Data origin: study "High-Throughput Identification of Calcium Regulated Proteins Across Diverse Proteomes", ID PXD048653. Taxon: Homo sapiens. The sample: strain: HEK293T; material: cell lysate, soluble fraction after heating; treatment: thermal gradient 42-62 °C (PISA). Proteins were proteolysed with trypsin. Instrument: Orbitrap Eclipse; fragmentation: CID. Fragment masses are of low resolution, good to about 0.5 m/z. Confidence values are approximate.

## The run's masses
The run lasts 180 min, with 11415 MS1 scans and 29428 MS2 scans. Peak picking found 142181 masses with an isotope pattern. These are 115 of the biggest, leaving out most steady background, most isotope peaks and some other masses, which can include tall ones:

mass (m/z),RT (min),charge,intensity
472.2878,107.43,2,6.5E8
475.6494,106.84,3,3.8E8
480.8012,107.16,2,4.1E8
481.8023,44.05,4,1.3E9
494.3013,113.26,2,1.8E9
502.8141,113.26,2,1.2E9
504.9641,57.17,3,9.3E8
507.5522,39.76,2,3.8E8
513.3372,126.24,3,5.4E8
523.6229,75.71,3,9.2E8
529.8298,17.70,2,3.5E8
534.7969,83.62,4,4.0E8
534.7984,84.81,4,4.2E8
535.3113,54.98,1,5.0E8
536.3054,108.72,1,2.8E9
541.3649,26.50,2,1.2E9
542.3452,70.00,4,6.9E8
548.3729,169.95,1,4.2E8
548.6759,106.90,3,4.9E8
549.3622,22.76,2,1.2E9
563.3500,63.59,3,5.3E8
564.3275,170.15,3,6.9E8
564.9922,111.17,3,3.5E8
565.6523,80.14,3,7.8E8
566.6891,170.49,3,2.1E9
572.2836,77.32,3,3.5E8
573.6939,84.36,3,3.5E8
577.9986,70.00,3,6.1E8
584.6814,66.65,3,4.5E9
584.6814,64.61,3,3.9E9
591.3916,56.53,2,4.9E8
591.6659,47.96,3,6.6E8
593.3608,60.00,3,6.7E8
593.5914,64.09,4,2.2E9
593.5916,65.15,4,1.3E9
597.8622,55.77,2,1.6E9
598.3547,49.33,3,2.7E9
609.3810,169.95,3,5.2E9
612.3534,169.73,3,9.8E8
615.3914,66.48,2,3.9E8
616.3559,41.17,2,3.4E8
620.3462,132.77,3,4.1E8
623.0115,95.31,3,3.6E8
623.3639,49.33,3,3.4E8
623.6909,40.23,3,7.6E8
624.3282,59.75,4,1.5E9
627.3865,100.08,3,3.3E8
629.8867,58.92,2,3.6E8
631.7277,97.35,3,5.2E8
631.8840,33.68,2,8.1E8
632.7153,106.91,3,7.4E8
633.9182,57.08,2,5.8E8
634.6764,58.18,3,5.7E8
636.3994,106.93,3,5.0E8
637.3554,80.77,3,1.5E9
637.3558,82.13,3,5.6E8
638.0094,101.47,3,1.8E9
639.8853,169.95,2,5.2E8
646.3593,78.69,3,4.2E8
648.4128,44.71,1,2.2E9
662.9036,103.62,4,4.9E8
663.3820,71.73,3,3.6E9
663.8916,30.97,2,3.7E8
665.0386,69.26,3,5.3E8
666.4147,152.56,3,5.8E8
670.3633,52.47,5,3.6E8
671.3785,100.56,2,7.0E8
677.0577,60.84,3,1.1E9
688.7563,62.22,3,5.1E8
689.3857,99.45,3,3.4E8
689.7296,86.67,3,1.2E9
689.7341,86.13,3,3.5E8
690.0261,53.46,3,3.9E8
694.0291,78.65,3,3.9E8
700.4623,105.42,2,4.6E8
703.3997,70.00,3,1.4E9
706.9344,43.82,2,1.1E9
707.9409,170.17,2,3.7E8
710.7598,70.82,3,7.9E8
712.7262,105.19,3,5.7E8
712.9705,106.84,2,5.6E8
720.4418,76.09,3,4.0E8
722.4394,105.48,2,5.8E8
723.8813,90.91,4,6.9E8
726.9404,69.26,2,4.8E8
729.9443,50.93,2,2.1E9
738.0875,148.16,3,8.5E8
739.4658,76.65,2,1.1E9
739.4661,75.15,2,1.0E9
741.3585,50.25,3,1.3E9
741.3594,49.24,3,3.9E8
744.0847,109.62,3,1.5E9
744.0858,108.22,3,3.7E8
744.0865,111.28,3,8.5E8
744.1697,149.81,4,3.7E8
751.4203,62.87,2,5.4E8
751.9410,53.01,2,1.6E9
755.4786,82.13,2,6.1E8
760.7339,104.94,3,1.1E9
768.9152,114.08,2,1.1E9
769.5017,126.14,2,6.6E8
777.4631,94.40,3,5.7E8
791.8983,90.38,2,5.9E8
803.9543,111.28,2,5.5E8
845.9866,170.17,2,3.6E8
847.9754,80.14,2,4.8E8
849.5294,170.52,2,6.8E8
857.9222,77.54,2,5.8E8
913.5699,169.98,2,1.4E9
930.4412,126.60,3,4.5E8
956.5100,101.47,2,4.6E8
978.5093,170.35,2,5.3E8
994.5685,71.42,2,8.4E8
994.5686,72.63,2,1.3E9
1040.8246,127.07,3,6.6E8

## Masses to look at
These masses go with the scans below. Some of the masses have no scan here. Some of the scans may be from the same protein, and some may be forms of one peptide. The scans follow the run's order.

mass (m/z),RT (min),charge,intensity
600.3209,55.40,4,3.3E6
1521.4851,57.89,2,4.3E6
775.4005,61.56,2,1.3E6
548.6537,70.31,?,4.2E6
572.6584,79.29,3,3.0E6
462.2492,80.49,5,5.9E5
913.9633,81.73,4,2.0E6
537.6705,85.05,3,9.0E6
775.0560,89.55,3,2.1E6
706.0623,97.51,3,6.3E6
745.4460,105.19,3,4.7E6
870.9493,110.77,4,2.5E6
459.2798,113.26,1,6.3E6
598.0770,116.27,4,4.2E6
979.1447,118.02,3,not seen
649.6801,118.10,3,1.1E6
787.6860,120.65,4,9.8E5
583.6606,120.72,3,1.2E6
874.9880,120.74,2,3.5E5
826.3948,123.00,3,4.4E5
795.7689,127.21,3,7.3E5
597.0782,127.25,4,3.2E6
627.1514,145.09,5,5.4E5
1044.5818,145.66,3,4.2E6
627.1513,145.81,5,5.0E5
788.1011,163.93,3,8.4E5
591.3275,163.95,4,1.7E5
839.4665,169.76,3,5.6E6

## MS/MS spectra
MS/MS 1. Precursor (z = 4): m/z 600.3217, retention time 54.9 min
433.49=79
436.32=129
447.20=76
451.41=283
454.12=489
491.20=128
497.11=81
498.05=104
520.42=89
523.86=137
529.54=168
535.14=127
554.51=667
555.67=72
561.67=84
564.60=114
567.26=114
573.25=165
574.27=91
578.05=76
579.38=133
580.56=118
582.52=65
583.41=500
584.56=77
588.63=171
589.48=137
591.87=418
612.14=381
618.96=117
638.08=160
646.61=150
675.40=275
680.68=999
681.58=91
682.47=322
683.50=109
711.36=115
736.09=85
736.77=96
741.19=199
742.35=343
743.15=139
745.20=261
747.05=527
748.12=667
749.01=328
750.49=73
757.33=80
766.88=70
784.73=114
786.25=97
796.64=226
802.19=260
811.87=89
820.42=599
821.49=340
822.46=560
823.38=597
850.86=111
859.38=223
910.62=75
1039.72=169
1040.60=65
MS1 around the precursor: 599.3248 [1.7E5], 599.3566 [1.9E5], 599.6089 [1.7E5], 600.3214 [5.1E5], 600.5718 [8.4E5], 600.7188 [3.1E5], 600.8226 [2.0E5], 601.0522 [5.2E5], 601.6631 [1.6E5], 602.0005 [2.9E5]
Assignments: {"498.05": "y5^2+", "554.51": "y6^2+ +L", "612.14": "y7^2+ +D", "680.68": "y8^2+ +H", "454.12": "y8^3+", "745.20": "y9^2+ +E", "802.19": "y10^2+ +N", "859.38": "y11^2+ +N", "436.32": "b1 +[+304.2071]-M", "583.41": "b2 +F", "682.47": "b3 +V", "796.64": "b4 +N", "910.62": "b5 +N", "1039.72": "b6 +E", "646.61": "b8^2+ +HD", "766.88": "b10^2+ +LQ", "742.35": "b13^3+ +VC[+57.0215]K[+304.2071]", "750.49": "y3-17", "584.56": "b2 isotope", "683.50": "b3 isotope", "1040.60": "b6 isotope"}
Plausible peptides:
  [+304.2071]-MFVNNEHDLQVC[+57.0215]K[+304.2071]R 99%
Source protein: AP2-associated protein kinase 1 (AAK1, Q2M2I8)

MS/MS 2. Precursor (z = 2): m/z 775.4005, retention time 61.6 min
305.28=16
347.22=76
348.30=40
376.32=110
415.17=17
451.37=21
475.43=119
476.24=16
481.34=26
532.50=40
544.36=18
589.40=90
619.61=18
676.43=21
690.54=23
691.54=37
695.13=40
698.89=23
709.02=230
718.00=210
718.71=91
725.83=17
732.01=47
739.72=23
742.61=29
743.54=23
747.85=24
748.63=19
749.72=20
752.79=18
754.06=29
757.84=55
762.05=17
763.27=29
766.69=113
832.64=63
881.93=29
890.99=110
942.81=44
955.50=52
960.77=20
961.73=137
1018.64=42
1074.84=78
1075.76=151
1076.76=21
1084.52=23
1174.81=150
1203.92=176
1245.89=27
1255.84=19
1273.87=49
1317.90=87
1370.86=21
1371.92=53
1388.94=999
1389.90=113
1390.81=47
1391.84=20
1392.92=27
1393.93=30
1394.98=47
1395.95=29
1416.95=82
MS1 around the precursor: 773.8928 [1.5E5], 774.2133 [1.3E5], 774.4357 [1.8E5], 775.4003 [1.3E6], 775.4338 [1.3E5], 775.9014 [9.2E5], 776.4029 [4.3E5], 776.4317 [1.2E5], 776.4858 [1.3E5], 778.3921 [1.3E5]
Assignments: {"347.22": "y3 +GRD", "589.40": "y5 +LE", "1018.64": "y8 +WNE", "1075.76": "y9 +G", "1174.81": "y10 +V", "376.32": "b1 +[+304.2071]-A", "475.43": "b2 +V", "532.50": "b3 +G", "718.71": "b4 +W", "961.73": "b6 +NE", "1074.84": "b7 +L", "1203.92": "b8 +E", "1416.95": "b10 +GR", "709.02": "b10^2+", "690.54": "a4", "1388.94": "a10", "766.69": "precursor-18^2+", "1076.76": "y9 isotope"}
Plausible peptides:
  [+304.2071]-AVGWNELEGRD 99%
Source protein: Pterin-4-alpha-carbinolamine dehydratase (PCBD1, P61457)

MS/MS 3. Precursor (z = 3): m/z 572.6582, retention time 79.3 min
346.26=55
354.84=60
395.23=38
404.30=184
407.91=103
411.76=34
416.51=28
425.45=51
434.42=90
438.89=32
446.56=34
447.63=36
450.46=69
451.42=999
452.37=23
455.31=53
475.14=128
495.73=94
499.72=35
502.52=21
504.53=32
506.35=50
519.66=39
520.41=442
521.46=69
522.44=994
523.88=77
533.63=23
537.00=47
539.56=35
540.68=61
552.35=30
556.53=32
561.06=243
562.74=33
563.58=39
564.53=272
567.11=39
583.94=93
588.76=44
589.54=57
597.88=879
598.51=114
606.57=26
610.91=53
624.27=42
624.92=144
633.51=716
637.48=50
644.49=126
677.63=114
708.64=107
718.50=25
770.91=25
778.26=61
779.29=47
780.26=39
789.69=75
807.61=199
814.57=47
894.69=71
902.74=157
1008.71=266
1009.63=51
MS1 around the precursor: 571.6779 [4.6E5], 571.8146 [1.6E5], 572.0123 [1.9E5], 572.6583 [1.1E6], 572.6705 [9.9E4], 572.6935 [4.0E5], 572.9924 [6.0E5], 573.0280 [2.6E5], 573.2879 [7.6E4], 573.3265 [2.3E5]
Assignments: {"451.42": "y1 +K[+304.2071]", "522.44": "y2 +A", "708.64": "y3 +W", "537.00": "y6^2+ +YSN", "434.42": "b1 +[+304.2071]-E", "644.49": "b3 +PL", "807.61": "b4 +Y", "404.30": "b4^2+", "894.69": "b5 +S", "1008.71": "b6 +N", "597.88": "b7^2+ +W", "633.51": "b8^2+ +A", "504.53": "y2-18", "452.37": "y1 isotope", "1009.63": "b6 isotope"}
Plausible peptides:
  [+304.2071]-EPLYSNWAK[+304.2071] 99%
Source protein: Kinesin-like protein KIF1B (KIF1B, O60333)

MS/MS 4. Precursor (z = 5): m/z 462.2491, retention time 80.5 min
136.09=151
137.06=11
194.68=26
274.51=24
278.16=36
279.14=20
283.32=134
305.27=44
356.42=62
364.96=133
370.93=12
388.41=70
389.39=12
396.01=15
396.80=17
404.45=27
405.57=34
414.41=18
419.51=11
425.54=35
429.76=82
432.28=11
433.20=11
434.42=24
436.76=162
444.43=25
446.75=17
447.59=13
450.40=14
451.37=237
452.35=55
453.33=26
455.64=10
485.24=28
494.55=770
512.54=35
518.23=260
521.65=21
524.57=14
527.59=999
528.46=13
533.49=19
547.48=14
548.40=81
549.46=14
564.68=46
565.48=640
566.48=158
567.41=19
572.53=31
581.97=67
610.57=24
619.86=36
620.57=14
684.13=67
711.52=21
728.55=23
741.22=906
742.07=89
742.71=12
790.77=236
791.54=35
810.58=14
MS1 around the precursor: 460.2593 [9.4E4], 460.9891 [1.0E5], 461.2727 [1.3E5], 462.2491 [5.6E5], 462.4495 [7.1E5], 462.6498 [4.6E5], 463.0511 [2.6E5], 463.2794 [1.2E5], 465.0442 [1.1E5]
Assignments: {"451.37": "y1 +K[+304.2071]", "565.48": "y2 +N", "283.32": "y2^2+", "728.55": "y3 +Y", "364.96": "y3^2+", "404.45": "b4^2+", "610.57": "b7^2+ +PEW", "684.13": "b8^2+ +F", "741.22": "b9^2+ +N", "494.55": "b9^3+", "790.77": "b10^2+ +V", "527.59": "b10^3+", "548.40": "y2-17", "136.09": "Y immonium", "452.35": "y1 isotope", "549.46": "y2-17 isotope", "566.48": "y2 isotope"}
Plausible peptides:
  [+304.2071]-LDHHPEWFNVYNK[+304.2071] 99%
Source protein: Pterin-4-alpha-carbinolamine dehydratase (PCBD1, P61457)

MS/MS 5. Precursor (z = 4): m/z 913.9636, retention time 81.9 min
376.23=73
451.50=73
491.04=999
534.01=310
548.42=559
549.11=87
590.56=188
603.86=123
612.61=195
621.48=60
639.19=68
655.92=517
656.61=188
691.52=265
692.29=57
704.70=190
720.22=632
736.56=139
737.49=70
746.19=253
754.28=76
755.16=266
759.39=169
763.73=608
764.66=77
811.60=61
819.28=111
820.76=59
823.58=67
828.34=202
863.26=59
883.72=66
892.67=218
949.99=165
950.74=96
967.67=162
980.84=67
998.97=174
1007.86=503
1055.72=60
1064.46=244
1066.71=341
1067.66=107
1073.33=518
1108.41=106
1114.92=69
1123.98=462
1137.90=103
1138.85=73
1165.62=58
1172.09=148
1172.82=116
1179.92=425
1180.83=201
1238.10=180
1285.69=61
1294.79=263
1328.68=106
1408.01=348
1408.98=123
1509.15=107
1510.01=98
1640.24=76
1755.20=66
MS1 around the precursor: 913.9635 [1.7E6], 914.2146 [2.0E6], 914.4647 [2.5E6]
Assignments: {"451.50": "y1 +K[+304.2071]", "883.72": "y2 +K[+304.2071]", "980.84": "y3 +P", "491.04": "y3^2+", "548.42": "y4^2+ +D", "612.61": "y5^2+ +Q", "655.92": "y6^2+ +S", "691.52": "y7^2+ +A", "720.22": "y8^2+ +G", "763.73": "y9^2+ +S", "828.34": "y10^2+ +E", "1007.86": "y13^2+ +DDE", "1073.33": "y14^2+ +M", "1123.98": "y15^2+ +T", "1238.10": "y17^2+ +DL", "863.26": "y18^3+ +I", "376.23": "b1 +[+304.2071]-A", "621.48": "b4 +TGS", "736.56": "b5 +D", "823.58": "b6 +S", "967.67": "b8 +SG", "1066.71": "b9 +V", "534.01": "b9^2+", "590.56": "b10^2+ +I", "1294.79": "b11 +D", "1408.01": "b12 +L", "704.70": "b12^2+", "755.16": "b13^2+ +T", "820.76": "b14^2+ +M", "1755.20": "b15 +D", "1108.41": "b19^2+", "1172.09": "b21^2+ +GA", "1114.92": "y15-18^2+", "746.19": "b13-18^2+", "811.60": "b14-18^2+", "1055.72": "b18-18^2+", "892.67": "b7-18 or y11^2+", "1064.46": "y14-18^2+ or b18^2+", "1179.92": "b10 or y16^2+", "1509.15": "b13 or y9-17", "737.49": "b5 isotope", "1067.66": "b9 isotope", "1408.98": "b12 isotope"}
Plausible peptides:
  [+304.2071]-ATGSDSSGVIDLTMDDEESGASQDPK[+304.2071]K[+304.2071] 99%
Source protein: Activating transcription factor 7-interacting protein 1 (ATF7IP, Q6VMQ6)

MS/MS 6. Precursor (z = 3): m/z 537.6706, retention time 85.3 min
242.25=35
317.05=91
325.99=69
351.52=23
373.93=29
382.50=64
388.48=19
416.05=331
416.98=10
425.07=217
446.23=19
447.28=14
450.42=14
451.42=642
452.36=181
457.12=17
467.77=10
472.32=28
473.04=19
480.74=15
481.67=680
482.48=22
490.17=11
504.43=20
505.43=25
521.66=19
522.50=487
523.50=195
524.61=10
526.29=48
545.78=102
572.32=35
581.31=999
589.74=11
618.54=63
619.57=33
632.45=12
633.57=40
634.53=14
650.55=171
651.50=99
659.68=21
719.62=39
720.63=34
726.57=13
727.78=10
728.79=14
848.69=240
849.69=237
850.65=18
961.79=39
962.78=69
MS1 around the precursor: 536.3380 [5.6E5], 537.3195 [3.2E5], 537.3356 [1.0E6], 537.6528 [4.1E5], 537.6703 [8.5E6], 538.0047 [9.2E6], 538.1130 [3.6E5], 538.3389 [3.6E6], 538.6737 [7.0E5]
Assignments: {"451.42": "y1 +K[+304.2071]", "522.50": "y2 +A", "650.55": "y3 +Q", "325.99": "y3^2+", "382.50": "y4^2+ +L", "618.54": "b3 +[+304.2071]-TVL", "719.62": "b4 +T", "848.69": "b5 +E", "425.07": "b5^2+", "961.79": "b6 +L", "481.67": "b6^2+", "545.78": "b7^2+ +Q", "581.31": "b8^2+ +A", "633.57": "y3-17", "351.52": "b4-18^2+", "416.05": "b5-18^2+", "472.32": "b6-18^2+", "452.36": "y1 isotope", "523.50": "y2 isotope", "619.57": "b3 isotope", "634.53": "y3-17 isotope"}
Plausible peptides:
  [+304.2071]-TVLTELQAK[+304.2071] 99%
Source protein: Activating transcription factor 7-interacting protein 1 (ATF7IP, Q6VMQ6)

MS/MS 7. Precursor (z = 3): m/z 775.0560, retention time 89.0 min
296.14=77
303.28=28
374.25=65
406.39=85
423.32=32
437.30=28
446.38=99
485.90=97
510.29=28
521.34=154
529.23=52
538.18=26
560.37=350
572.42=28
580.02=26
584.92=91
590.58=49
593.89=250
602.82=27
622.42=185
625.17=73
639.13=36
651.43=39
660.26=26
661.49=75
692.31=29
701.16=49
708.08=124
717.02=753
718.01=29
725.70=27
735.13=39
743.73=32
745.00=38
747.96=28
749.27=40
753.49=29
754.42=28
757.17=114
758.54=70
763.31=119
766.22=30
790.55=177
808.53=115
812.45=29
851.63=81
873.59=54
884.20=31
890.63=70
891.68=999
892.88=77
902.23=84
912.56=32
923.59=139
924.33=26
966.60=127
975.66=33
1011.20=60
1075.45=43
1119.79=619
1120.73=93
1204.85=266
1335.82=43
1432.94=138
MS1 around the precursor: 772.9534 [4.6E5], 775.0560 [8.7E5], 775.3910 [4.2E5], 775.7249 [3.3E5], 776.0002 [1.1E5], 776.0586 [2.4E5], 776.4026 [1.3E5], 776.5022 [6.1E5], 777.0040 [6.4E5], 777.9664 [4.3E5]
Assignments: {"303.28": "y2 +QR", "374.25": "y3 +A", "521.34": "y4 +F", "622.42": "y5 +T", "808.53": "y6 +W", "923.59": "y7 +D", "1119.79": "y9 +PV", "560.37": "y9^2+", "625.17": "y10^2+ +E", "1335.82": "y11 +S", "1432.94": "y12 +P", "717.02": "y12^2+", "406.39": "b1 +[+304.2071]-T", "590.58": "b3 +PS", "661.49": "b4 +A", "790.55": "b5 +E", "891.68": "b6 +T", "446.38": "b6^2+", "1204.85": "b9 +PSE", "651.43": "b10^2+ +P", "701.16": "b11^2+ +V", "851.63": "b13^2+ +DW", "975.66": "b15^2+ +TF", "1011.20": "b16^2+ +A", "708.08": "y12-18^2+", "572.42": "b3-18", "873.59": "b6-18", "593.89": "b9-18^2+", "966.60": "b15-18^2+", "902.23": "b14^2+ or y16-18^2+", "1120.73": "y9 isotope"}
Plausible peptides:
  [+304.2071]-TPSAETPSEPVDWTFAQR 99%
Source protein: Kinesin-like protein KIF1B (KIF1B, O60333)

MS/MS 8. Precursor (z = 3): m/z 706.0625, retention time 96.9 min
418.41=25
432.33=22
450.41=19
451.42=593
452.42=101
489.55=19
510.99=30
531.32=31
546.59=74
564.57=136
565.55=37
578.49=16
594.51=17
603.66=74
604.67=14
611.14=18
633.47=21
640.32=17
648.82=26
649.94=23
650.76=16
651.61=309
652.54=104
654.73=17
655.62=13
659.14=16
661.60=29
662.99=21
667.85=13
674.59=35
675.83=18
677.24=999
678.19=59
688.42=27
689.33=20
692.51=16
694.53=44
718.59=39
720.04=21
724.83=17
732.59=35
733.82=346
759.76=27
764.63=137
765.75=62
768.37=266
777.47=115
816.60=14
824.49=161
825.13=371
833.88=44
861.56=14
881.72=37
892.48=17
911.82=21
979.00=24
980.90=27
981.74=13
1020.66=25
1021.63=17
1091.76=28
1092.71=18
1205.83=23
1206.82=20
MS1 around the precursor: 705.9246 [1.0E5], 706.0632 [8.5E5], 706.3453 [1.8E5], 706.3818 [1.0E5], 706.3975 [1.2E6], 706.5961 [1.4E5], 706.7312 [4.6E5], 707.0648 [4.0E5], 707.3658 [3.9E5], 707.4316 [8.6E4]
Assignments: no ion series assigned
Plausible peptides: unassigned

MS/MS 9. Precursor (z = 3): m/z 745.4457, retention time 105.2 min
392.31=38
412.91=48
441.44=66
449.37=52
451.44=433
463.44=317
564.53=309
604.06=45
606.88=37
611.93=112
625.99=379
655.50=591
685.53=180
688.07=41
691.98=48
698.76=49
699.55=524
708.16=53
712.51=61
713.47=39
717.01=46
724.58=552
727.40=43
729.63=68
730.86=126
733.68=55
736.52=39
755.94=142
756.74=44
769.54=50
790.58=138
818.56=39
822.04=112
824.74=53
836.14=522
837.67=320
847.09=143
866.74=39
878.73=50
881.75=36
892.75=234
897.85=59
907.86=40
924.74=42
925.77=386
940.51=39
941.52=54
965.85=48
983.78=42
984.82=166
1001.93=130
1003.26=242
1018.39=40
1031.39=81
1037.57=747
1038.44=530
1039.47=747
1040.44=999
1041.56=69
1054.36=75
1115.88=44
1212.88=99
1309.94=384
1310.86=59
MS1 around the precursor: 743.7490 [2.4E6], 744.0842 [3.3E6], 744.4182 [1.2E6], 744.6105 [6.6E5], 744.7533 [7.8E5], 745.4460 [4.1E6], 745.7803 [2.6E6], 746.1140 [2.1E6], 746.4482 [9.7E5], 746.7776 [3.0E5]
Assignments: {"451.44": "y1 +K[+304.2071]", "564.53": "y2 +I", "724.58": "y3 +C[+57.0215]", "837.67": "y4 +L", "984.82": "y5 +F", "1115.88": "y6 +M", "1212.88": "y7 +P", "606.88": "y7^2+", "1309.94": "y8 +P", "655.50": "y8^2+", "392.31": "b1 +[+304.2071]-S", "824.74": "b2 +K[+304.2071]", "412.91": "b2^2+", "925.77": "b3 +T", "463.44": "b3^2+", "625.99": "b6^2+ +PPM", "699.55": "b7^2+ +F", "755.94": "b8^2+ +L", "836.14": "b9^2+ +C[+57.0215]", "892.75": "b10^2+ +I", "1310.86": "y8 isotope"}
Plausible peptides:
  [+304.2071]-SK[+304.2071]TPPMFLC[+57.0215]IK[+304.2071] 99%
Source protein: Isoform 2 of Nuclear receptor coactivator 7 (NCOA7, Q8NI08-2) (or a close relative)

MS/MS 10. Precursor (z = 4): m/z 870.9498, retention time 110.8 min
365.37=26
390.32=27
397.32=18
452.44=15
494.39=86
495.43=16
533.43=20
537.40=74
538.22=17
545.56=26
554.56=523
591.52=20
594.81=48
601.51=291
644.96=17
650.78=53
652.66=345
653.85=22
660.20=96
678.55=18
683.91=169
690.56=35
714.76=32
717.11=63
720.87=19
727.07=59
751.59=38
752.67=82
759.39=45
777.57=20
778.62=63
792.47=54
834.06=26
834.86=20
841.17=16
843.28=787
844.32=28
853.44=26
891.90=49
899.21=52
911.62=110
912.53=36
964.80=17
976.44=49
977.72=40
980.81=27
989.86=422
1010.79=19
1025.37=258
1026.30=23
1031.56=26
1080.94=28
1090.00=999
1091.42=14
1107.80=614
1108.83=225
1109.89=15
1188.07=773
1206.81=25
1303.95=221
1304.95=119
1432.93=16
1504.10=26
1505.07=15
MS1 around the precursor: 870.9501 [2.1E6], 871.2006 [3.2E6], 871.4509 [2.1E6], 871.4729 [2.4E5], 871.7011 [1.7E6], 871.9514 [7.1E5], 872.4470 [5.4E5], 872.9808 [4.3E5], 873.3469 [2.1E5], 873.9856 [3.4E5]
Assignments: {"390.32": "y3 +SQR", "537.40": "y4 +F", "751.59": "y6 +TI", "911.62": "y7 +C[+57.0215]", "1107.80": "y9 +PV", "554.56": "y9^2+", "1206.81": "y10 +V", "1303.95": "y11 +P", "652.66": "y11^2+", "717.11": "y12^2+ +E", "1504.10": "y13 +A", "752.67": "y13^2+", "899.21": "y16^2+ +PPV", "601.51": "b9^2+", "714.76": "b11^2+ +PE", "778.62": "b12^2+ +Q", "843.28": "b13^2+ +E", "891.90": "b14^2+ +P", "989.86": "b16^2+ +PV", "1025.37": "b17^2+ +A", "1090.00": "b18^2+ +E", "1188.07": "b20^2+ +PV", "980.81": "b16-18^2+", "1080.94": "b18-18^2+", "538.22": "y4 isotope", "912.53": "y7 isotope", "1108.83": "y9 isotope", "1304.95": "y11 isotope", "1505.07": "y13 isotope"}
Plausible peptides:
  [+304.2071]-EVPGSEAARPEQEPPVAEPVPVC[+57.0215]TIFSQR 99%
Source protein: Trafficking protein particle complex subunit 12 (TRAPPC12, Q8WVT3)

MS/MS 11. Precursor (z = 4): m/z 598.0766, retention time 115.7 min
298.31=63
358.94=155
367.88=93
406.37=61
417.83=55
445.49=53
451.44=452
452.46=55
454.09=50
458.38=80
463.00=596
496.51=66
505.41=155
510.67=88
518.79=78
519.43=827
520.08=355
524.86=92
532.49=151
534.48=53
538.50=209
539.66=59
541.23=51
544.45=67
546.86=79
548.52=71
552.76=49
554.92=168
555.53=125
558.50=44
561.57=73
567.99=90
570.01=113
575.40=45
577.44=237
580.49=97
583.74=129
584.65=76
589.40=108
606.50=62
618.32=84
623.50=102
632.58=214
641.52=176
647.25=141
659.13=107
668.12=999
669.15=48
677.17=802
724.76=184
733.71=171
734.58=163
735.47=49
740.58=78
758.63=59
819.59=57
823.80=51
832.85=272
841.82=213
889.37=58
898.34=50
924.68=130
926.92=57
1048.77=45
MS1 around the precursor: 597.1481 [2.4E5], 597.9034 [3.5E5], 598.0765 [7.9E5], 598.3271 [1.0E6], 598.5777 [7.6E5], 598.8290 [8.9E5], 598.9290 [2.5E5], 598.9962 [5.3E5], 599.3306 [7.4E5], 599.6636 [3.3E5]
Assignments: {"451.44": "y1 +K[+304.2071]", "538.50": "y2 +S", "298.31": "y3^2+ +G", "520.08": "y7^2+", "641.52": "y9^2+ +EN", "677.17": "y10^2+ +A", "733.71": "y11^2+ +I", "406.37": "b1 +[+304.2071]-T", "519.43": "b2 +L", "606.50": "b3 +S", "367.88": "b4^2+ +Q", "924.68": "b5 +W[+3.9949]", "463.00": "b5^2+", "740.58": "b10^2+", "841.82": "b12^2+ +DS", "567.99": "y8-18^2+", "632.58": "y9-18^2+", "819.59": "y12-18^2+", "452.46": "y1 isotope", "539.66": "y2 isotope"}
Plausible peptides:
  [+304.2071]-TLSQW[+3.9949]IAENQDSLGSK[+304.2071] 90%
Source protein: Mannose-6-phosphate isomerase (MPI, P34949)

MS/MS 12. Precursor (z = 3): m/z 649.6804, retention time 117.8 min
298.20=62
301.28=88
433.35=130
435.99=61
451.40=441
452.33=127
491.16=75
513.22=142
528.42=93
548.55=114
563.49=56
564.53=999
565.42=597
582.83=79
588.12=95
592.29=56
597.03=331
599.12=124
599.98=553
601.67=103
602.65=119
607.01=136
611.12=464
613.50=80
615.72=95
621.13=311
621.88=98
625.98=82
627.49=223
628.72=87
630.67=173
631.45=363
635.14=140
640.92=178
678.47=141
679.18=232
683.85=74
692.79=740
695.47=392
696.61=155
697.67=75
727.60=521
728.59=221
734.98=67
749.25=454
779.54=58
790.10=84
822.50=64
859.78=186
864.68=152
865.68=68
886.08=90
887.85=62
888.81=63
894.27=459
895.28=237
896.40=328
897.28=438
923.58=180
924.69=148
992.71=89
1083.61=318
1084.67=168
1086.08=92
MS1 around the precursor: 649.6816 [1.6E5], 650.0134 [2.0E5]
Assignments: {"451.40": "y1 +K[+304.2071]", "564.53": "y2 +L", "727.60": "y3 +Y", "864.68": "y4 +H", "513.22": "y5^2+ +C[+57.0215]", "548.55": "b2 +[+304.2071]-WG", "695.47": "b3 +F", "923.58": "b5 +PM", "1083.61": "b6 +C[+57.0215]", "611.12": "b7^2+ +H", "692.79": "b8^2+ +Y", "749.25": "b9^2+ +L", "452.33": "y1 isotope", "696.61": "b3 isotope", "728.59": "y3 isotope", "865.68": "y4 isotope", "1084.67": "b6 isotope"}
Plausible peptides:
  [+304.2071]-WGFPMC[+57.0215]HYLK[+304.2071] 99%
Source protein: Probable methyltransferase-like protein 25 (METTL25, Q8N6Q8)

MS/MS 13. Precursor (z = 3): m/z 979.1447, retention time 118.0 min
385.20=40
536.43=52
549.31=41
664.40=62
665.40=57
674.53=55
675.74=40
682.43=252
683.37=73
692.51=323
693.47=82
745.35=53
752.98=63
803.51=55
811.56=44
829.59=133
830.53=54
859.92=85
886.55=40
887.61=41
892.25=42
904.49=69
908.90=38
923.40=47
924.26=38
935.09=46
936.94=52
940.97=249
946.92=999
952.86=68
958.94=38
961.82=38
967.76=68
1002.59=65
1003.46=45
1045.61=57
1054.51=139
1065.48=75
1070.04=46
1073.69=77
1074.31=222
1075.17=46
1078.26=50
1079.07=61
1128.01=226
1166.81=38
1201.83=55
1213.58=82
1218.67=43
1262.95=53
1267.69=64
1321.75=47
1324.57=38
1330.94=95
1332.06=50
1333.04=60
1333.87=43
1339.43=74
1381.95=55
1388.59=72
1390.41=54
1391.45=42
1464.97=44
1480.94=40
Assignments: {"385.20": "y3 +NHD", "682.43": "y6 +PSI", "829.59": "y7 +F", "859.92": "y12^2+", "967.76": "y14^2+ +SE", "1073.69": "y16^2+ +PD", "536.43": "b3 +[+304.2071]-SGS", "887.61": "b6 +SS[+79.9663]P", "1002.59": "b7 +D", "1218.67": "b9 +SE", "1054.51": "b14^2+", "1128.01": "b15^2+ +F", "664.40": "y6-18", "811.56": "y7-18", "692.51": "b5-98", "904.49": "b7-98", "946.92": "precursor-98^3+", "683.37": "y6 isotope", "693.47": "b5-98 isotope", "830.53": "y7 isotope", "1003.46": "b7 isotope"}
Plausible peptides:
  [+304.2071]-SGSSS[+79.9663]PDSEITELK[+304.2071]FPSINHD 75%
  [+304.2071]-SGSS[+79.9663]SPDSEITELK[+304.2071]FPSINHD 15%
Localization is not certain.
Source protein: CTP synthase 1 (CTPS1, P17812)

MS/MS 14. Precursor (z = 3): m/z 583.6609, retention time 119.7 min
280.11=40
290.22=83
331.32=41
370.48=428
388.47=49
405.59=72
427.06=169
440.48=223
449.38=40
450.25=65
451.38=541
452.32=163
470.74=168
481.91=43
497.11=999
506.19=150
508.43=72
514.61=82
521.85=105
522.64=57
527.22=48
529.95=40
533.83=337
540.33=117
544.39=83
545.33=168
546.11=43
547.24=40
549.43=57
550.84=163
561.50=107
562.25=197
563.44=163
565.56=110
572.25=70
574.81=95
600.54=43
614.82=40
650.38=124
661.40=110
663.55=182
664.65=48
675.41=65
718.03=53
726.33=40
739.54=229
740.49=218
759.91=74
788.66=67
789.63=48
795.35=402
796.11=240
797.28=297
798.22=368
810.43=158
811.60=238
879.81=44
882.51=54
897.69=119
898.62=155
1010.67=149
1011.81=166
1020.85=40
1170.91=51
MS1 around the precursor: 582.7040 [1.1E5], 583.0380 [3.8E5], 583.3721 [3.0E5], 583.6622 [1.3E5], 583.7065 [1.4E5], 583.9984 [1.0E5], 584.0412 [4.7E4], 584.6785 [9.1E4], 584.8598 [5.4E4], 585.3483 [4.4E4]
Assignments: {"451.38": "y1 +K[+304.2071]", "290.22": "y2^2+ +Q", "739.54": "y3 +C[+57.0215]", "370.48": "y3^2+", "427.06": "y4^2+ +L", "470.74": "y5^2+ +S", "600.54": "y7^2+ +LF", "663.55": "b3 +[+304.2071]-MNL", "810.43": "b4 +F", "897.69": "b5 +S", "449.38": "b5^2+", "1010.67": "b6 +L", "506.19": "b6^2+", "561.50": "y2-18", "440.48": "b5-18^2+", "497.11": "b6-18^2+", "452.32": "y1 isotope", "664.65": "b3 isotope"}
Plausible peptides:
  [+304.2071]-MNLFSLC[+57.0215]QK[+304.2071] 99%
Source protein: Serine/threonine-protein kinase Nek6 (NEK6, Q9HC98)

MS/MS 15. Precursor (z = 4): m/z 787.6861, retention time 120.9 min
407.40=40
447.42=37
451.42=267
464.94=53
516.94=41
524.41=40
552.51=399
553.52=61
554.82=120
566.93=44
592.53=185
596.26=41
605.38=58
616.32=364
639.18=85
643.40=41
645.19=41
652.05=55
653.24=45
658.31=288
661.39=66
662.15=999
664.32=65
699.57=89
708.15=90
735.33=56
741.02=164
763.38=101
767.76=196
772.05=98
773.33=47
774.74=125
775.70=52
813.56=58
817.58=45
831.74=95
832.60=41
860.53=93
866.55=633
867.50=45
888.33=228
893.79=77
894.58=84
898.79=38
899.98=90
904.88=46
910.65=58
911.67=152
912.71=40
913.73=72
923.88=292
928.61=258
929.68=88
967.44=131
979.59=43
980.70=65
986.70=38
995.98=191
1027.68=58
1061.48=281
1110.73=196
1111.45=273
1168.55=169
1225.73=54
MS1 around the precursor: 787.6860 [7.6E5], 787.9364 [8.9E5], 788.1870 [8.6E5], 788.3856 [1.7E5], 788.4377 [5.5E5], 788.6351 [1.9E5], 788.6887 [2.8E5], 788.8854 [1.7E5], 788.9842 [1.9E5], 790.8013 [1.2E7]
Assignments: {"451.42": "y1 +K[+304.2071]", "552.51": "y2 +T", "699.57": "y3 +M[+15.9949]", "813.56": "y4 +N", "407.40": "y4^2+", "928.61": "y5 +D", "464.94": "y5^2+", "1027.68": "y6 +V", "652.05": "y9^2+ +SGM", "913.73": "y14^2+", "662.15": "b7^2+", "831.74": "b10^2+ +PEL", "888.33": "b11^2+ +L", "923.88": "b12^2+ +A", "967.44": "b13^2+ +S", "995.98": "b14^2+ +G", "1061.48": "b15^2+ +M", "1110.73": "b16^2+ +V", "1168.55": "b17^2+ +D", "910.65": "y5-18", "553.52": "y2 isotope", "929.68": "y5 isotope"}
Plausible peptides:
  [+304.2071]-GQTEGK[+304.2071]IPELLASGMVDNM[+15.9949]TK[+304.2071] 99%
Source protein: Leukocyte elastase inhibitor (SERPINB1, P30740)

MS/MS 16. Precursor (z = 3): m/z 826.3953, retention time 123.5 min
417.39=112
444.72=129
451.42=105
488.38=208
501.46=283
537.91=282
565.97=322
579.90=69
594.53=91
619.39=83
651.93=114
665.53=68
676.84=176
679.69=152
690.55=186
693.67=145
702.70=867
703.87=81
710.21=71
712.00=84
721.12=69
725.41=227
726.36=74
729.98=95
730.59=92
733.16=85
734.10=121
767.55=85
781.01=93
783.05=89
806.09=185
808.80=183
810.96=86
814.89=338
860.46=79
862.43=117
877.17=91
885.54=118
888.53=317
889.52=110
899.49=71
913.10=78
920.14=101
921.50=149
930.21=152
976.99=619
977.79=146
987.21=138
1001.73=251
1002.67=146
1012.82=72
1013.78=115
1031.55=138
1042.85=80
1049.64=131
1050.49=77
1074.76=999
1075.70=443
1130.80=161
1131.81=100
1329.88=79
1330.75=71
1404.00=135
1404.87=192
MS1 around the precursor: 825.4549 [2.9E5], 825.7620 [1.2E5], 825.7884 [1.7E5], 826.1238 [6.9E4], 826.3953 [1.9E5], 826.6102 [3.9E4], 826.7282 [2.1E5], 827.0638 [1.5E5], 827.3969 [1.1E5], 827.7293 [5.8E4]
Assignments: {"417.39": "y3 +LER", "488.38": "y4 +A", "619.39": "y5 +M", "690.55": "y6 +A", "862.43": "y8 +TA", "1074.76": "y10 +PD", "537.91": "y10^2+", "877.17": "y16^2+", "594.53": "b3 +[+304.2071]-ASM", "725.41": "b4 +M", "888.53": "b5 +Y", "1001.73": "b6 +L", "1130.80": "b7 +E", "565.97": "b7^2+", "1404.00": "b10 +N[+0.9840]GT", "702.70": "b10^2+", "808.80": "b12^2+ +PD", "930.21": "b15^2+ +TAA", "1329.88": "y13-18", "665.53": "y13-18^2+", "1042.85": "y19-18^2+", "693.67": "b10-18^2+", "885.54": "b14-18^2+", "726.36": "b4 isotope", "889.52": "b5 isotope", "1002.67": "b6 isotope", "1075.70": "y10 isotope", "1131.81": "b7 isotope"}
Plausible peptides:
  [+304.2071]-ASMMYLEN[+0.9840]GTPDTAAMALER 95%
Source protein: Gamma-soluble NSF attachment protein (NAPG, Q99747)

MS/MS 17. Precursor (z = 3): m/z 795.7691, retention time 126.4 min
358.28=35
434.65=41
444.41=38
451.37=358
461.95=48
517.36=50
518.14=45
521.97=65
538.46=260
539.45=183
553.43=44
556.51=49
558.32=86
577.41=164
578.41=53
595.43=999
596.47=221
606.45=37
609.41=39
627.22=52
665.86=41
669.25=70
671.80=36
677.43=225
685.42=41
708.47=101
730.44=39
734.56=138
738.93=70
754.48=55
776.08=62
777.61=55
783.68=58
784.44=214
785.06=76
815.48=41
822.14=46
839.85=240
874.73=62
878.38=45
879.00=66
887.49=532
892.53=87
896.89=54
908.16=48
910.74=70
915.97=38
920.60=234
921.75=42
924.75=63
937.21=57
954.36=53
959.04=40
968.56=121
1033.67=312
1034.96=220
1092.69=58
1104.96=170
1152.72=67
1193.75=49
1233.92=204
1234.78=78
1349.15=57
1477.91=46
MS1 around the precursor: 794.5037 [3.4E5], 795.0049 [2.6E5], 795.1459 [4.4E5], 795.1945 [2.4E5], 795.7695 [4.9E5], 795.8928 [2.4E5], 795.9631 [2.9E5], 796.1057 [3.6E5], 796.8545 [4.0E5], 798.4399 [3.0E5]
Against scan 11, this peptide measures about 3.99 Da lighter. Shared peaks include scan 11's b3, y1 and y2. Shifted by that mass, divided by the ion's charge: scan 11's b5 to 920.60, b12^2+ to 839.85.
Assignments: {"451.37": "y1 +K[+304.2071]", "538.46": "y2 +S", "595.43": "y3 +G", "708.47": "y4 +L", "910.74": "y6 +DS", "1152.72": "y8 +NQ", "606.45": "b3 +[+304.2071]-TLS", "734.56": "b4 +Q", "920.60": "b5 +W", "1033.67": "b6 +I", "1233.92": "b8 +AE", "839.85": "b12^2+", "924.75": "b14^2+ +LG", "777.61": "y5-18", "959.04": "b15-18^2+", "892.53": "y6-18 or a5", "596.47": "y3 isotope", "921.75": "b5 isotope", "1234.78": "b8 isotope"}
Plausible peptides:
  [+304.2071]-TLSQWIAENQDSLGSK[+304.2071] 99%
Source protein: Mannose-6-phosphate isomerase (MPI, P34949)

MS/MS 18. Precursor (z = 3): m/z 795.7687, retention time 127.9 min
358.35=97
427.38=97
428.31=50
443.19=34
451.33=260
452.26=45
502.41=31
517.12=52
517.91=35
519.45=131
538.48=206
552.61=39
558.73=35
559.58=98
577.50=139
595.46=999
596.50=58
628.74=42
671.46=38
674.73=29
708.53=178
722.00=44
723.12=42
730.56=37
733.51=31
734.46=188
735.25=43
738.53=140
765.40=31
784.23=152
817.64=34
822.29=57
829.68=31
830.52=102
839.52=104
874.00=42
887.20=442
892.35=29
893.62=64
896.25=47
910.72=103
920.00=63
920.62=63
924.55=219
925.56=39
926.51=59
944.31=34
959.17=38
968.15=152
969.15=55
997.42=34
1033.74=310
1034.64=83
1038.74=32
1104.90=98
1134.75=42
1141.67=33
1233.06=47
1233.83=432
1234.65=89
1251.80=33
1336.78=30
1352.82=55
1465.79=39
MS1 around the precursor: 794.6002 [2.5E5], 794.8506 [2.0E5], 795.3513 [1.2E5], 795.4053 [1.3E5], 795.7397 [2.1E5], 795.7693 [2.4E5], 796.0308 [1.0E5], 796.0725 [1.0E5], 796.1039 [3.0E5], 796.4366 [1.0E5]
Same precursor as scan 17, but 2 min later. The peaks in common include scan 17's b8, b12^2+, b14^2+, y1, y2, y3, y4 and y6.
Assignments: {"451.33": "y1 +K[+304.2071]", "538.48": "y2 +S", "595.46": "y3 +G", "708.53": "y4 +L", "910.72": "y6 +DS", "1038.74": "y7 +Q", "1352.82": "y10 +AEN", "1465.79": "y11 +I", "733.51": "y11^2+", "519.45": "b2 +[+304.2071]-TL", "734.46": "b4 +SQ", "920.62": "b5 +W", "1033.74": "b6 +I", "1104.90": "b7 +A", "1233.83": "b8 +E", "738.53": "b10^2+ +NQ", "839.52": "b12^2+ +DS", "896.25": "b13^2+ +L", "924.55": "b14^2+ +G", "968.15": "b15^2+ +S", "893.62": "y6-17", "830.52": "b12-18^2+", "887.20": "b13-18^2+", "959.17": "b15-18^2+", "452.26": "y1 isotope", "596.50": "y3 isotope", "1034.64": "b6 isotope", "1234.65": "b8 isotope"}
Plausible peptides:
  [+304.2071]-TLSQWIAENQDSLGSK[+304.2071] 99%
Source protein: Mannose-6-phosphate isomerase (MPI, P34949)

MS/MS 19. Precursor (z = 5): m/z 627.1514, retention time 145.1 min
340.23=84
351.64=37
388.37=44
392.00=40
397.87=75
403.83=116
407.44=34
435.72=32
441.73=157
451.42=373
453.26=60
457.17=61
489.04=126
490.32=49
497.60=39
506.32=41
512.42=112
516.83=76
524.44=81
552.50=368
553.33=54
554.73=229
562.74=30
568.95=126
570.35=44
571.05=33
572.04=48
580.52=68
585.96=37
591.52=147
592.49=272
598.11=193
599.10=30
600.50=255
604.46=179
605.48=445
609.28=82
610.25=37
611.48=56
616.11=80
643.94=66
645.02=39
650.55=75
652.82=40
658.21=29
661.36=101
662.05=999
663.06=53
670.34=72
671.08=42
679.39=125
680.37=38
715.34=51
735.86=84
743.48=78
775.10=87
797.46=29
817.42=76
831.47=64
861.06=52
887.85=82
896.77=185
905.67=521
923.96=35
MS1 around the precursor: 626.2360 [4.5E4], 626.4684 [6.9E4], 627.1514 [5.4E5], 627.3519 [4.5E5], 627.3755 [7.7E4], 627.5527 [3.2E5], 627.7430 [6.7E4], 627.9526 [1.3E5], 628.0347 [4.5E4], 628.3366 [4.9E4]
Compared with scan 15, this peptide measures about 15.99 Da lighter. Recurring here: scan 15's b7^2+, y1 and y2. Moved by the same mass, divided by the ion's charge: that scan's y4 to 797.46, y14^2+ to 905.67.
Assignments: {"451.42": "y1 +K[+304.2071]", "552.50": "y2 +T", "797.46": "y4 +NM", "600.50": "y8^2+", "679.39": "y10^2+ +AS", "735.86": "y11^2+ +L", "905.67": "y14^2+ +PEL", "490.32": "b2 +[+304.2071]-GQ", "591.52": "b3 +T", "605.48": "b6^2+ +EGK[+304.2071]", "662.05": "b7^2+ +I", "775.10": "b9^2+ +PE", "896.77": "y14-18^2+", "553.33": "y2 isotope"}
Plausible peptides:
  [+304.2071]-GQTEGK[+304.2071]IPELLASGMVDNMTK[+304.2071] 99%
Source protein: Leukocyte elastase inhibitor (SERPINB1, P30740)

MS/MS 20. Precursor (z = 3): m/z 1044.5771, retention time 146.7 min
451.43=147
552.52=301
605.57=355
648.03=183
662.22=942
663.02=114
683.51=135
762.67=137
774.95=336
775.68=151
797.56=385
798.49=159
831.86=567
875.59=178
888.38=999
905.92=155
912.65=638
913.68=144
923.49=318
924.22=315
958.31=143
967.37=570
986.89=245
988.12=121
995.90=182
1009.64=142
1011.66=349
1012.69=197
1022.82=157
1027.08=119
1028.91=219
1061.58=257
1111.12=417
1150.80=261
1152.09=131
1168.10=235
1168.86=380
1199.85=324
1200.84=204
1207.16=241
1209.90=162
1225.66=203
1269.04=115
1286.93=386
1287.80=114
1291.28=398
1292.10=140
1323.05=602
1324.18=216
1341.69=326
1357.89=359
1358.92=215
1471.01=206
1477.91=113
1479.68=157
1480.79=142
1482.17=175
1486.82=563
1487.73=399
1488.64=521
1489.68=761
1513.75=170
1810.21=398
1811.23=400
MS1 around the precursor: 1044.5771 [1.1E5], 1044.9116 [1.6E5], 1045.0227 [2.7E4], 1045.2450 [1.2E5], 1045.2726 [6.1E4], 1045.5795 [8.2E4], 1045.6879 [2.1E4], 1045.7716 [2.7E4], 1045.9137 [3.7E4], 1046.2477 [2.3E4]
The same neutral mass as scan 19, in a different charge state, but 2 min later. Recurring here: that scan's b6^2+, b7^2+, y1, y2, y4 and y14^2+.
Assignments: {"451.43": "y1 +K[+304.2071]", "552.52": "y2 +T", "683.51": "y3 +M", "797.56": "y4 +N", "912.65": "y5 +D", "1011.66": "y6 +V", "1199.85": "y8 +GM", "1286.93": "y9 +S", "1357.89": "y10 +A", "1471.01": "y11 +L", "1810.21": "y14 +PEL", "905.92": "y14^2+", "1207.16": "y17^2+ +GK[+304.2071]I", "1209.90": "b6", "605.57": "b6^2+", "1323.05": "b7 +I", "662.22": "b7^2+", "831.86": "b10^2+ +PEL", "888.38": "b11^2+ +L", "967.37": "b13^2+ +AS", "995.90": "b14^2+ +G", "1061.58": "b15^2+ +M", "1111.12": "b16^2+ +V", "1225.66": "b18^2+ +DN", "1341.69": "b20^2+ +MT", "958.31": "b13-18^2+", "986.89": "b14-18^2+", "798.49": "y4 isotope", "913.68": "y5 isotope", "1012.69": "y6 isotope", "1200.84": "y8 isotope", "1287.80": "y9 isotope", "1324.18": "b7 isotope", "1358.92": "y10 isotope", "1811.23": "y14 isotope"}
Plausible peptides:
  [+304.2071]-GQTEGK[+304.2071]IPELLASGMVDNMTK[+304.2071] 99%
Source protein: Leukocyte elastase inhibitor (SERPINB1, P30740)

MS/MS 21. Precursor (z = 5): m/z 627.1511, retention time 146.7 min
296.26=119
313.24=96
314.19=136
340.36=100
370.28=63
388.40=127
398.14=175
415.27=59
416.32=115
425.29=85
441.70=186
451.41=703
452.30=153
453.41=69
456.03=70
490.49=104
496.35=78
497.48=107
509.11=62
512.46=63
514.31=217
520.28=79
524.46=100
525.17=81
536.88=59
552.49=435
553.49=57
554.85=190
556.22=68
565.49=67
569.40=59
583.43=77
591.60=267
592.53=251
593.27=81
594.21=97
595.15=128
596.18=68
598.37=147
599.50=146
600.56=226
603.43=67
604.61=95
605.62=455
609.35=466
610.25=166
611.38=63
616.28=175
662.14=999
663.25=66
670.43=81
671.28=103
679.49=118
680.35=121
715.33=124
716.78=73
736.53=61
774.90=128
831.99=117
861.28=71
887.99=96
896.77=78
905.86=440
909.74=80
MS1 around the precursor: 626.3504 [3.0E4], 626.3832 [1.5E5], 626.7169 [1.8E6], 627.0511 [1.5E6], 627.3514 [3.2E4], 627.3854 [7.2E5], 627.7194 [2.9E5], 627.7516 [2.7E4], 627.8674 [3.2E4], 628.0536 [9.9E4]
Same precursor as scan 19, but 2 min later. Recurring here: that scan's b2, b6^2+, b7^2+, y1, y2, y8^2+, y10^2+ and y14^2+.
Assignments: {"451.41": "y1 +K[+304.2071]", "552.49": "y2 +T", "600.56": "y8^2+", "679.49": "y10^2+ +AS", "905.86": "y14^2+", "490.49": "b2 +[+304.2071]-GQ", "605.62": "b6^2+", "662.14": "b7^2+ +I", "887.99": "b11^2+", "452.30": "y1 isotope", "553.49": "y2 isotope"}
Plausible peptides:
  [+304.2071]-GQTEGK[+304.2071]IPELLASGMVDNMTK[+304.2071] 99%
Source protein: Leukocyte elastase inhibitor (SERPINB1, P30740)

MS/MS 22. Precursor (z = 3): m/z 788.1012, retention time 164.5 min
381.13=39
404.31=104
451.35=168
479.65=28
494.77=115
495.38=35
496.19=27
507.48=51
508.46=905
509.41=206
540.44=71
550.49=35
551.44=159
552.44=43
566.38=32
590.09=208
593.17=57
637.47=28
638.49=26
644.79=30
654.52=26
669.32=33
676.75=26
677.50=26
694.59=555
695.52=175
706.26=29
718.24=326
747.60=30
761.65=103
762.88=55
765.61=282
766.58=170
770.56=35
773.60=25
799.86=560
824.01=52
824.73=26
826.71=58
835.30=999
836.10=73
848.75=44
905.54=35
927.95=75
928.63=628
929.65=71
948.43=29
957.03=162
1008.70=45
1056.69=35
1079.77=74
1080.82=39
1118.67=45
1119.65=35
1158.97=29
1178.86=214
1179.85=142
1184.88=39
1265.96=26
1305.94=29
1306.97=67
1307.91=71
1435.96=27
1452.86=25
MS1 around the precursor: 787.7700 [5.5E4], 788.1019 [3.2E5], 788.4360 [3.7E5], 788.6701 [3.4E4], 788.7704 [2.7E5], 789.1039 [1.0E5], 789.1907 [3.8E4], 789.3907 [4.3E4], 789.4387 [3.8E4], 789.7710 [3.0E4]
Assignments: {"451.35": "y1 +K[+304.2071]", "508.46": "y2 +G", "694.59": "y3 +W", "765.61": "y4 +A", "928.63": "y5 +Y", "1056.69": "y6 +Q", "1184.88": "y7 +Q", "593.17": "y7^2+", "404.31": "b1 +[+304.2071]-V", "551.44": "b2 +F", "761.65": "b4 +PL", "848.75": "b5 +S", "1008.70": "b6 +C[+57.0215]", "1079.77": "b7 +A", "540.44": "b7^2+", "1178.86": "b8 +V", "590.09": "b8^2+", "1306.97": "b9 +Q", "718.24": "b10^2+ +Q", "799.86": "b11^2+ +Y", "835.30": "b12^2+ +A", "677.50": "y3-17", "747.60": "y4-18", "509.41": "y2 isotope", "552.44": "b2 isotope", "695.52": "y3 isotope", "766.58": "y4 isotope", "929.65": "y5 isotope", "1080.82": "b7 isotope", "1179.85": "b8 isotope"}
Plausible peptides:
  [+304.2071]-VFPLSC[+57.0215]AVQQYAWGK[+304.2071] 99%
Source protein: Mannose-6-phosphate isomerase (MPI, P34949)

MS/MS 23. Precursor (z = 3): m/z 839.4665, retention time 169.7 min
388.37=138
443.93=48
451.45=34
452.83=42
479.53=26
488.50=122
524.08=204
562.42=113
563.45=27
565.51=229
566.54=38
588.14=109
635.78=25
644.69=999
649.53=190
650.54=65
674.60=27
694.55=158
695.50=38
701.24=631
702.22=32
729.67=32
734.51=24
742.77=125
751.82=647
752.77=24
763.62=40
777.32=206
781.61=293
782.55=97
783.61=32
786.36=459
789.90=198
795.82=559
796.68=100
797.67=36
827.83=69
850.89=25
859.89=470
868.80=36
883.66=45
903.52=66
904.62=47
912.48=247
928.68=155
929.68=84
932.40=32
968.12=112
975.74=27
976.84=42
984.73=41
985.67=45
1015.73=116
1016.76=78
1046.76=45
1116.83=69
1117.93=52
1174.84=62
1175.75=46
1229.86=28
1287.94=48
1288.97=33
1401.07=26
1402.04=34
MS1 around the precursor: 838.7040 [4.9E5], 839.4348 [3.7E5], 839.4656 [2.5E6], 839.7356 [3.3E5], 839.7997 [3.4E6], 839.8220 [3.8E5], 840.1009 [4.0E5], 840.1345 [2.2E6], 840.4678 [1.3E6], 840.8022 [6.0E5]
Assignments: {"565.51": "y2 +K[+304.2071]N", "694.55": "y3 +E", "781.61": "y4 +S", "928.68": "y5 +F", "1015.73": "y6 +S", "1116.83": "y7 +T", "1229.86": "y8 +L", "674.60": "b3 +[+304.2071]-QIQ", "388.37": "b4^2+ +T", "975.74": "b6 +EA", "488.50": "b6^2+", "1046.76": "b7 +A", "524.08": "b7^2+", "1174.84": "b8 +Q", "588.14": "b8^2+", "1287.94": "b9 +L", "644.69": "b9^2+", "1401.07": "b10 +L", "701.24": "b10^2+", "751.82": "b11^2+ +T", "868.80": "b13^2+ +SF", "912.48": "b14^2+ +S", "976.84": "b15^2+ +E", "742.77": "b11-18^2+", "786.36": "b12-18^2+", "859.89": "b13-18^2+", "566.54": "y2 isotope", "695.50": "y3 isotope", "782.55": "y4 isotope", "929.68": "y5 isotope", "1016.76": "y6 isotope", "1117.93": "y7 isotope", "1175.75": "b8 isotope", "1288.97": "b9 isotope"}
Plausible peptides:
  [+304.2071]-QIQTEAAQLLTSFSEK[+304.2071]N 90%
Source protein: Regulator of microtubule dynamics protein 1 (RMDN1, Q96DB5)

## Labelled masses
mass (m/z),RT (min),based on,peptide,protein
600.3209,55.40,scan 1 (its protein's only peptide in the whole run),[+304.2071]-MFVNNEHDLQVC[+57.0215]K[+304.2071]R,AAK1 (rests on one peptide)
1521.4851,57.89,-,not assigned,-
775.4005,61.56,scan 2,[+304.2071]-AVGWNELEGRD,PCBD1
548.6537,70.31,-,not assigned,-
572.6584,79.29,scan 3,[+304.2071]-EPLYSNWAK[+304.2071],KIF1B
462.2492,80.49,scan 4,[+304.2071]-LDHHPEWFNVYNK[+304.2071],PCBD1
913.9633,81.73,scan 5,[+304.2071]-ATGSDSSGVIDLTMDDEESGASQDPK[+304.2071]K[+304.2071],ATF7IP
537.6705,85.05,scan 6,[+304.2071]-TVLTELQAK[+304.2071],ATF7IP
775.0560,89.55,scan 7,[+304.2071]-TPSAETPSEPVDWTFAQR,KIF1B
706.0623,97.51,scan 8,not assigned,-
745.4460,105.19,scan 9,[+304.2071]-SK[+304.2071]TPPMFLC[+57.0215]IK[+304.2071],NCOA7 (or a close relative)
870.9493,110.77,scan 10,[+304.2071]-EVPGSEAARPEQEPPVAEPVPVC[+57.0215]TIFSQR,TRAPPC12
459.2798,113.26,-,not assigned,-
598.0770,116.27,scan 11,[+304.2071]-TLSQW[+3.9949]IAENQDSLGSK[+304.2071],MPI
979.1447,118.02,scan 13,[+304.2071]-SGSSS[+79.9663]PDSEITELK[+304.2071]FPSINHD (site uncertain),CTPS1
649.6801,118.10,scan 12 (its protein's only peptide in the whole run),[+304.2071]-WGFPMC[+57.0215]HYLK[+304.2071],METTL25 (rests on one peptide)
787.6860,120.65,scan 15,[+304.2071]-GQTEGK[+304.2071]IPELLASGMVDNM[+15.9949]TK[+304.2071],SERPINB1
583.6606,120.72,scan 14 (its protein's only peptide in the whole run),[+304.2071]-MNLFSLC[+57.0215]QK[+304.2071],NEK6 (rests on one peptide)
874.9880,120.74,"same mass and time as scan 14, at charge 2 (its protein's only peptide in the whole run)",[+304.2071]-MNLFSLC[+57.0215]QK[+304.2071],NEK6 (rests on one peptide)
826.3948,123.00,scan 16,[+304.2071]-ASMMYLEN[+0.9840]GTPDTAAMALER,NAPG
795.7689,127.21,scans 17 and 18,[+304.2071]-TLSQWIAENQDSLGSK[+304.2071],MPI
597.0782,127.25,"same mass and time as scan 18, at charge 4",[+304.2071]-TLSQWIAENQDSLGSK[+304.2071],MPI
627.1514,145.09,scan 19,[+304.2071]-GQTEGK[+304.2071]IPELLASGMVDNMTK[+304.2071],SERPINB1
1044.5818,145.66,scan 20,[+304.2071]-GQTEGK[+304.2071]IPELLASGMVDNMTK[+304.2071],SERPINB1
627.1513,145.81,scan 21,[+304.2071]-GQTEGK[+304.2071]IPELLASGMVDNMTK[+304.2071],SERPINB1
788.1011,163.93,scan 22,[+304.2071]-VFPLSC[+57.0215]AVQQYAWGK[+304.2071],MPI
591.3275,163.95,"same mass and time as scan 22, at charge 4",[+304.2071]-VFPLSC[+57.0215]AVQQYAWGK[+304.2071],MPI
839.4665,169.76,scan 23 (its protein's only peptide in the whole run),[+304.2071]-QIQTEAAQLLTSFSEK[+304.2071]N,RMDN1 (rests on one peptide)

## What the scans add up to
- Scans 2 and 4: 2 peptides of Pterin-4-alpha-carbinolamine dehydratase (PCBD1, P61457). These scans cover residues 22-32 and 60-72 of its 104 residues.
- Scans 3 and 7: 2 peptides of Kinesin-like protein KIF1B (KIF1B, O60333). These scans cover residues 647-664 and 1712-1720 of its 1816 residues.
- Scans 5 and 6: 2 peptides of Activating transcription factor 7-interacting protein 1 (ATF7IP, Q6VMQ6). These scans cover residues 637-645 and 958-984 of its 1270 residues.
- Scans 11, 17, 18 and 22: 2 peptides of Mannose-6-phosphate isomerase (MPI, P34949). These scans cover residues 6-20 and 70-85 of its 423 residues.